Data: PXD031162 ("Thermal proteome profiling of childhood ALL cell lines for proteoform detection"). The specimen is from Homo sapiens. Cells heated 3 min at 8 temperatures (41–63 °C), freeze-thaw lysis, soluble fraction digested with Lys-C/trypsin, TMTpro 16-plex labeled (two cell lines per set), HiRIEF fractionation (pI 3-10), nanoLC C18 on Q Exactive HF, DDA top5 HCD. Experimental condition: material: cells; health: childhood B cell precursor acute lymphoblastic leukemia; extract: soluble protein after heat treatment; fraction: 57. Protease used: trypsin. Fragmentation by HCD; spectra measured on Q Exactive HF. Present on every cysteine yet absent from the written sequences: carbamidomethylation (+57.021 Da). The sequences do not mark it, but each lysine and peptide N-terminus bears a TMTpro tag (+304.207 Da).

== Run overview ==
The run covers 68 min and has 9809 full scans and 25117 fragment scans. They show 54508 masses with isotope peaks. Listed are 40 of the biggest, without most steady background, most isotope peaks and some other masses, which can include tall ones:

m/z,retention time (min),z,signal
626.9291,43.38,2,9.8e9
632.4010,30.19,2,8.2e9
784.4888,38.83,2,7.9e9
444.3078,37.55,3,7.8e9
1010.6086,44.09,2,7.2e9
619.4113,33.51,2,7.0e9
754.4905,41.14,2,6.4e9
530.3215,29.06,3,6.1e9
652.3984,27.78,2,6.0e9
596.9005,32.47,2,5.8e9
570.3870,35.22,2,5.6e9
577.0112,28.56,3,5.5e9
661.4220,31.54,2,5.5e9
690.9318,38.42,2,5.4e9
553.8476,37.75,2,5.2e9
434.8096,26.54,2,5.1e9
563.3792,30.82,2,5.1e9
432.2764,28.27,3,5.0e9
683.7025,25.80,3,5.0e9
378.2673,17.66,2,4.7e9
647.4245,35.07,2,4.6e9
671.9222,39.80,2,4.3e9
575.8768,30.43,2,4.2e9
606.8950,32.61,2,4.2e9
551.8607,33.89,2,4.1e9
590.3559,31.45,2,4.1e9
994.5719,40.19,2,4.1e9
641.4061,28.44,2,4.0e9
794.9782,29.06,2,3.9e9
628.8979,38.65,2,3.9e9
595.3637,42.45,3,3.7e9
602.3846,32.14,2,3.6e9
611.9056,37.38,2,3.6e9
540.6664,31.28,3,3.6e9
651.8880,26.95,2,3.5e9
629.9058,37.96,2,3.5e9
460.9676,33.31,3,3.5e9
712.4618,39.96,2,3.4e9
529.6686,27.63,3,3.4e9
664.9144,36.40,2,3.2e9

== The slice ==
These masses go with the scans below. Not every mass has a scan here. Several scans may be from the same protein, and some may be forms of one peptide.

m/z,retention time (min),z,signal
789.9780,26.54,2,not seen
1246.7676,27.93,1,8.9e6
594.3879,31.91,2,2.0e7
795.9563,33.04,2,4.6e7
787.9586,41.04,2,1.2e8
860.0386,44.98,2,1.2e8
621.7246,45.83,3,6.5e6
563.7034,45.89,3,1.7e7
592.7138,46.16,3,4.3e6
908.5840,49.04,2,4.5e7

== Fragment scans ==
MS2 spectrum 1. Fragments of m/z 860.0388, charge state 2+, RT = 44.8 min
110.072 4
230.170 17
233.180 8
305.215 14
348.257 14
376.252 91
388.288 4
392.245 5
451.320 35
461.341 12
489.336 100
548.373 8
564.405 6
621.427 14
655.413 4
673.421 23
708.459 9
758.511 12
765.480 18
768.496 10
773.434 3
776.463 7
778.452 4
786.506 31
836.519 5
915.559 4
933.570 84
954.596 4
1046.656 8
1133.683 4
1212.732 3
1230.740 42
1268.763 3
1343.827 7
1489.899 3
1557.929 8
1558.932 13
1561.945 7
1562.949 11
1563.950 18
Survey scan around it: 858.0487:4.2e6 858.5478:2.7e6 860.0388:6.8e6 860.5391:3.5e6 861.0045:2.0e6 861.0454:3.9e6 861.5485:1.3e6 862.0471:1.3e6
Ion assignments: 451.320 is y1 +K, 564.405 is y2 +L, 621.427 is y3 +G, 708.459 is y4 +S, 765.480 is y5 +G, 836.519 is y6 +A, 933.570 is y7 +P, 1046.656 is y8 +L, 1133.683 is y9 +S, 1230.740 is y10 +P, 1343.827 is y11 +L, 376.252 is b1 +A, 489.336 is b2 +L, 673.421 is b4 +PS, 786.506 is b5 +L, 954.596 is b7 +PA, 1268.763 is b11, 915.559 is y7-H2O, 1212.732 is y10-H2O, 655.413 is b4-H2O, 768.496 is b5-H2O, 348.257 is a1, 461.341 is a2, 758.511 is a5, 305.215 is whole tag
Plausible peptides:
  ALPSLPAGSGLK: 0.99
Source protein: Craniofacial development protein 1 (CFDP1, Q9UEE9)

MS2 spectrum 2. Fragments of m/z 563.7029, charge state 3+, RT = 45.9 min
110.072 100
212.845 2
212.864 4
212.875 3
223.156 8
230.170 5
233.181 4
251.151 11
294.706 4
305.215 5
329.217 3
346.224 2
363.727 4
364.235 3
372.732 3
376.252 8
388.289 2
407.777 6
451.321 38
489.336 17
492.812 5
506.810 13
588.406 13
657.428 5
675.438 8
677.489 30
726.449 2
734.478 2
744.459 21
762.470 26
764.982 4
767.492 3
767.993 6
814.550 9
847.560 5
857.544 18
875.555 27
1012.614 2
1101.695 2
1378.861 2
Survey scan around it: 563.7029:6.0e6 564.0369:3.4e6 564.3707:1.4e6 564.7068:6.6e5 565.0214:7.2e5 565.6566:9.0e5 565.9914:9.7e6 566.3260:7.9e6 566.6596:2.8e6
Ion assignments: 451.321 is y1 +K, 677.489 is y3 +LL, 814.550 is y4 +H, 407.777 is y4^2, 1101.695 is y7 +SSL, 657.428 is y9^2 +LV, 376.252 is b1 +A, 489.336 is b2 +L, 588.406 is b3 +V, 675.438 is b4 +S, 762.470 is b5 +S, 875.555 is b6 +L, 1012.614 is b7 +H, 506.810 is b7^2, 744.459 is b5-H2O, 857.544 is b6-H2O, 734.478 is a5, 847.560 is a6, 223.156 is internal LH-CO, 251.151 is internal LH, 364.235 is internal LHL, 110.072 is imm(H), 305.215 is whole tag
Plausible peptides:
  ALVSSLHLLK: 0.99
Source protein: Coatomer subunit gamma-1 (COPG1, Q9Y678)

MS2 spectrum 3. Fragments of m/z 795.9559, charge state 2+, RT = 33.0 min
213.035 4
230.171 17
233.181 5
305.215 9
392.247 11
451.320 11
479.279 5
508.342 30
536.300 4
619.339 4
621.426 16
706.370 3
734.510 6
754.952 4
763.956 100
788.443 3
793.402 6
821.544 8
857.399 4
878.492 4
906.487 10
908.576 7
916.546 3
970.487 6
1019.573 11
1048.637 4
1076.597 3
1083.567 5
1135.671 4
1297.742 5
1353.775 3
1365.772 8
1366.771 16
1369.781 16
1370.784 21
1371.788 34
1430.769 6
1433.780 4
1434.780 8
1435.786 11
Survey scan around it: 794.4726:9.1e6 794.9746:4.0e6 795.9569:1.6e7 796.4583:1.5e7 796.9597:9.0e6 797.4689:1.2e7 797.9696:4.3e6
Ion assignments: 451.320 is y1 +K, 508.342 is y2 +G, 621.426 is y3 +L, 734.510 is y4 +L, 821.544 is y5 +S, 908.576 is y6 +S, 392.247 is b1 +S, 479.279 is b2 +S, 536.300 is b3 +G, 857.399 is b6 +M(+15.99)SS, 970.487 is b7 +L, 1083.567 is b8 +L, 1048.637 is y8-CH4SO, 1135.671 is y9-CH4SO, 619.339 is b4-CH4SO, 706.370 is b5-CH4SO, 793.402 is b6-CH4SO, 906.487 is b7-CH4SO, 1019.573 is b8-CH4SO, 1076.597 is b9-CH4SO, 763.956 is precursor-CH4SO^2, 305.215 is whole tag
Plausible peptides:
  SSGM(+15.99)SSLLGK: 0.99
Source protein: Craniofacial development protein 1 (CFDP1, Q9UEE9)

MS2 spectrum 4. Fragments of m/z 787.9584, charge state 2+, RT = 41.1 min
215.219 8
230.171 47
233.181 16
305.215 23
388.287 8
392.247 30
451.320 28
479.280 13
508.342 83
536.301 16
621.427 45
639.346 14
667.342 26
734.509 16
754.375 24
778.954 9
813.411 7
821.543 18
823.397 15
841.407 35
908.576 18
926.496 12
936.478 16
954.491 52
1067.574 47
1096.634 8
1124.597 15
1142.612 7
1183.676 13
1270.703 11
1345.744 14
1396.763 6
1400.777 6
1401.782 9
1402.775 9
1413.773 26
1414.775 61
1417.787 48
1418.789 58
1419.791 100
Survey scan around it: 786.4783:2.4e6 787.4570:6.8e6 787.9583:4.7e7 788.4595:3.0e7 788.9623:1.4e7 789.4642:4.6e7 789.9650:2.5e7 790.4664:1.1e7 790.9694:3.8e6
Against scan 3, this peptide measures about 16.00 Da lighter. Recurring here: that scan's b2, b3, y1, y2, y3, y4, y5 and y6. Shifted by that mass: scan 3's b6 to 841.407, b7 to 954.491, b8 to 1067.574.
Ion assignments: 451.320 is y1 +K, 508.342 is y2 +G, 621.427 is y3 +L, 734.509 is y4 +L, 821.543 is y5 +S, 908.576 is y6 +S, 1096.634 is y8 +GM, 1183.676 is y9 +S, 392.247 is b1 +S, 479.280 is b2 +S, 536.301 is b3 +G, 667.342 is b4 +M, 754.375 is b5 +S, 841.407 is b6 +S, 954.491 is b7 +L, 1067.574 is b8 +L, 1124.597 is b9 +G, 823.397 is b6-H2O, 936.478 is b7-H2O, 639.346 is a4, 813.411 is a6, 926.496 is a7, 778.954 is precursor-H2O^2, 305.215 is whole tag
Plausible peptides:
  SSGMSSLLGK: 0.99
Source protein: Craniofacial development protein 1 (CFDP1, Q9UEE9)

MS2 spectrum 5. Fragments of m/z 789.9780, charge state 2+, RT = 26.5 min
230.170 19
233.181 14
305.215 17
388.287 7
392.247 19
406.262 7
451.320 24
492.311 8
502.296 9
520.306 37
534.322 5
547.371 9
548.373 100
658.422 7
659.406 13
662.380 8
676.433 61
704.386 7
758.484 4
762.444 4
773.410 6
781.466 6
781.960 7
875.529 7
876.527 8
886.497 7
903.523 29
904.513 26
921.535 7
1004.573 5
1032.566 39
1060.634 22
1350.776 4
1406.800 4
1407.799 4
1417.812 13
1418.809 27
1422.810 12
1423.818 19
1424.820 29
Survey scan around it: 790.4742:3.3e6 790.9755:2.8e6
Ion assignments: 451.320 is y1 +K, 676.433 is y3 +PQ, 875.529 is y6 +AAG, 903.523 is b7, 658.422 is y3-H2O, 659.406 is y3-NH3, 886.497 is b7-NH3, 781.466 is precursor-NH3^2, 305.215 is whole tag, 781.960 is precursor-NH3^2 isotope
Plausible peptides:
  AQVTAAGPQK: 0.90
Source protein: YEATS domain-containing protein 2 (YEATS2, Q9ULM3)

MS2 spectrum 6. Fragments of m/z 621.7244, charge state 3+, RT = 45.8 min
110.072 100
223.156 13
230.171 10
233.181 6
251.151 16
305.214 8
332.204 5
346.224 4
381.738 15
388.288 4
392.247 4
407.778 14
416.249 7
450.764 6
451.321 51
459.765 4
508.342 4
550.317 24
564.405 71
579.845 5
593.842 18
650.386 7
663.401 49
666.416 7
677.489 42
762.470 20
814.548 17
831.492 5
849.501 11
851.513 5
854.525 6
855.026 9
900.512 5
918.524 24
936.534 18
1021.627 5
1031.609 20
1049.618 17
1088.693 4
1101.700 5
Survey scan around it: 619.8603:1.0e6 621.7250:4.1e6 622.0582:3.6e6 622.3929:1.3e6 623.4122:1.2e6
Relative to scan 2, the neutral mass is about 174.06 Da heavier. Shared peaks include scan 2's y1, y3, y4, y4^2 and y7. Moved by the same mass: scan 2's b1 to 550.317 (b3 here), b2 to 663.401 (b4 here), b3 to 762.470 (b5 here), b4 to 849.501 (b6 here), b5 to 936.534 (b7 here).
Ion assignments: 451.321 is y1 +K, 564.405 is y2 +L, 677.489 is y3 +L, 814.548 is y4 +H, 407.778 is y4^2, 1101.700 is y7 +SSL, 392.247 is b1 +S, 550.317 is b3 +SA, 663.401 is b4 +L, 762.470 is b5 +V, 849.501 is b6 +S, 936.534 is b7 +S, 1049.618 is b8 +L, 593.842 is b9^2 +H, 650.386 is b10^2 +L, 831.492 is b6-H2O, 918.524 is b7-H2O, 1031.609 is b8-H2O, 1021.627 is a8, 223.156 is internal LH-CO, 251.151 is internal LH, 110.072 is imm(H), 305.214 is whole tag
Plausible peptides:
  SSALVSSLHLLK: 0.99
Source protein: Coatomer subunit gamma-1 (COPG1, Q9Y678)

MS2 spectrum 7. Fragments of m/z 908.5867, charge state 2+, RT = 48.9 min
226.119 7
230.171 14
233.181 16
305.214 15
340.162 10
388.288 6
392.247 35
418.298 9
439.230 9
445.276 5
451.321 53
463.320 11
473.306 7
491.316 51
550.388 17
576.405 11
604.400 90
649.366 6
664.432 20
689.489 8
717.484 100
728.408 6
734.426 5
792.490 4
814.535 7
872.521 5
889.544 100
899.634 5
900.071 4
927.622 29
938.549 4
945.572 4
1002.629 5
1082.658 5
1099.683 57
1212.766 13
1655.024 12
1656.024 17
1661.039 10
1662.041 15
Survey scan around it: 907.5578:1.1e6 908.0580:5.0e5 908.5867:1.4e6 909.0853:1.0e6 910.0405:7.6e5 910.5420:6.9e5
Ion assignments: 451.321 is y1 +K, 550.388 is y2 +V, 664.432 is y3 +N, 792.490 is y4 +Q, 889.544 is y5 +P, 445.276 is y5^2, 1002.629 is y6 +L, 1099.683 is y7 +P, 1212.766 is y8 +L, 392.247 is b1 +S, 491.316 is b2 +V, 604.400 is b3 +I, 717.484 is b4 +L, 814.535 is b5 +P, 927.622 is b6 +L, 872.521 is y5-NH3, 1082.658 is y7-NH3, 473.306 is b2-H2O, 463.320 is a2, 576.405 is a3, 689.489 is a4, 900.071 is precursor-NH3^2, 226.119 is internal PQ, 340.162 is internal PQN, 439.230 is internal PQNV, 649.366 is internal PLPQNV, 305.214 is whole tag
Plausible peptides:
  SVILPLPQNVK: 0.99
Source protein: Translation initiation factor eIF2 assembly protein (CDC123, O75794)

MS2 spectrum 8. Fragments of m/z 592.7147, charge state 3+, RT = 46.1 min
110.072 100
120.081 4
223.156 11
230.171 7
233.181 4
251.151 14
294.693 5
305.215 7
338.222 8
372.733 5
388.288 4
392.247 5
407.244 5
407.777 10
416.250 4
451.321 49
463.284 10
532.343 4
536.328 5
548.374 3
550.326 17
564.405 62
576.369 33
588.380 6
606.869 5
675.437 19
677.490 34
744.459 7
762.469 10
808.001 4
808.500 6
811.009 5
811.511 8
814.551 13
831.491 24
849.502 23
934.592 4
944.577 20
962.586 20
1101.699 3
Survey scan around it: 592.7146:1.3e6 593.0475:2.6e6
Relative to scan 6, this peptide measures about 87.03 Da lighter. The peaks in common include that scan's b1, y1, y2, y3, y4, y4^2 and y7. Shifted by that mass: that scan's b3 to 463.284 (b2 here), b4 to 576.369 (b3 here), b5 to 675.437 (b4 here), b6 to 762.469 (b5 here), b7 to 849.502 (b6 here).
Ion assignments: 451.321 is y1 +K, 564.405 is y2 +L, 677.490 is y3 +L, 814.551 is y4 +H, 407.777 is y4^2, 1101.699 is y7 +SSL, 392.247 is b1 +S, 463.284 is b2 +A, 576.369 is b3 +L, 675.437 is b4 +V, 762.469 is b5 +S, 849.502 is b6 +S, 962.586 is b7 +L, 550.326 is b8^2 +H, 606.869 is b9^2 +L, 744.459 is b5-H2O, 831.491 is b6-H2O, 944.577 is b7-H2O, 548.374 is a3, 934.592 is a7, 223.156 is internal LH-CO, 251.151 is internal LH, 110.072 is imm(H), 305.215 is whole tag
Plausible peptides:
  SALVSSLHLLK: 0.99
Source protein: Coatomer subunit gamma-1 (COPG1, Q9Y678)

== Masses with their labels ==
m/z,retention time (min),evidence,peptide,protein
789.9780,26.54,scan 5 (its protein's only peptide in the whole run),AQVTAAGPQK,YEATS2 (rests on one peptide)
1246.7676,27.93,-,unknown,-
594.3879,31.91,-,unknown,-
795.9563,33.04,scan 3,SSGM(+15.99)SSLLGK,CFDP1
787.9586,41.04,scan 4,SSGMSSLLGK,CFDP1
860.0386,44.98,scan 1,ALPSLPAGSGLK,CFDP1
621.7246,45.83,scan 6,SSALVSSLHLLK,COPG1
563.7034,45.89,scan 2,ALVSSLHLLK,COPG1
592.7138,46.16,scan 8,SALVSSLHLLK,COPG1
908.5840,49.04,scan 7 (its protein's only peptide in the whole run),SVILPLPQNVK,CDC123 (rests on one peptide)

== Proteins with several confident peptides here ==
- Scans 1, 3 and 4: 2 peptides of Craniofacial development protein 1 (CFDP1, Q9UEE9). These scans cover residues 208-219 and 221-230 of its 299 residues.
- Scans 2, 6 and 8: 3 peptides of Coatomer subunit gamma-1 (COPG1, Q9Y678). These scans cover residues 157-168 of its 874 residues.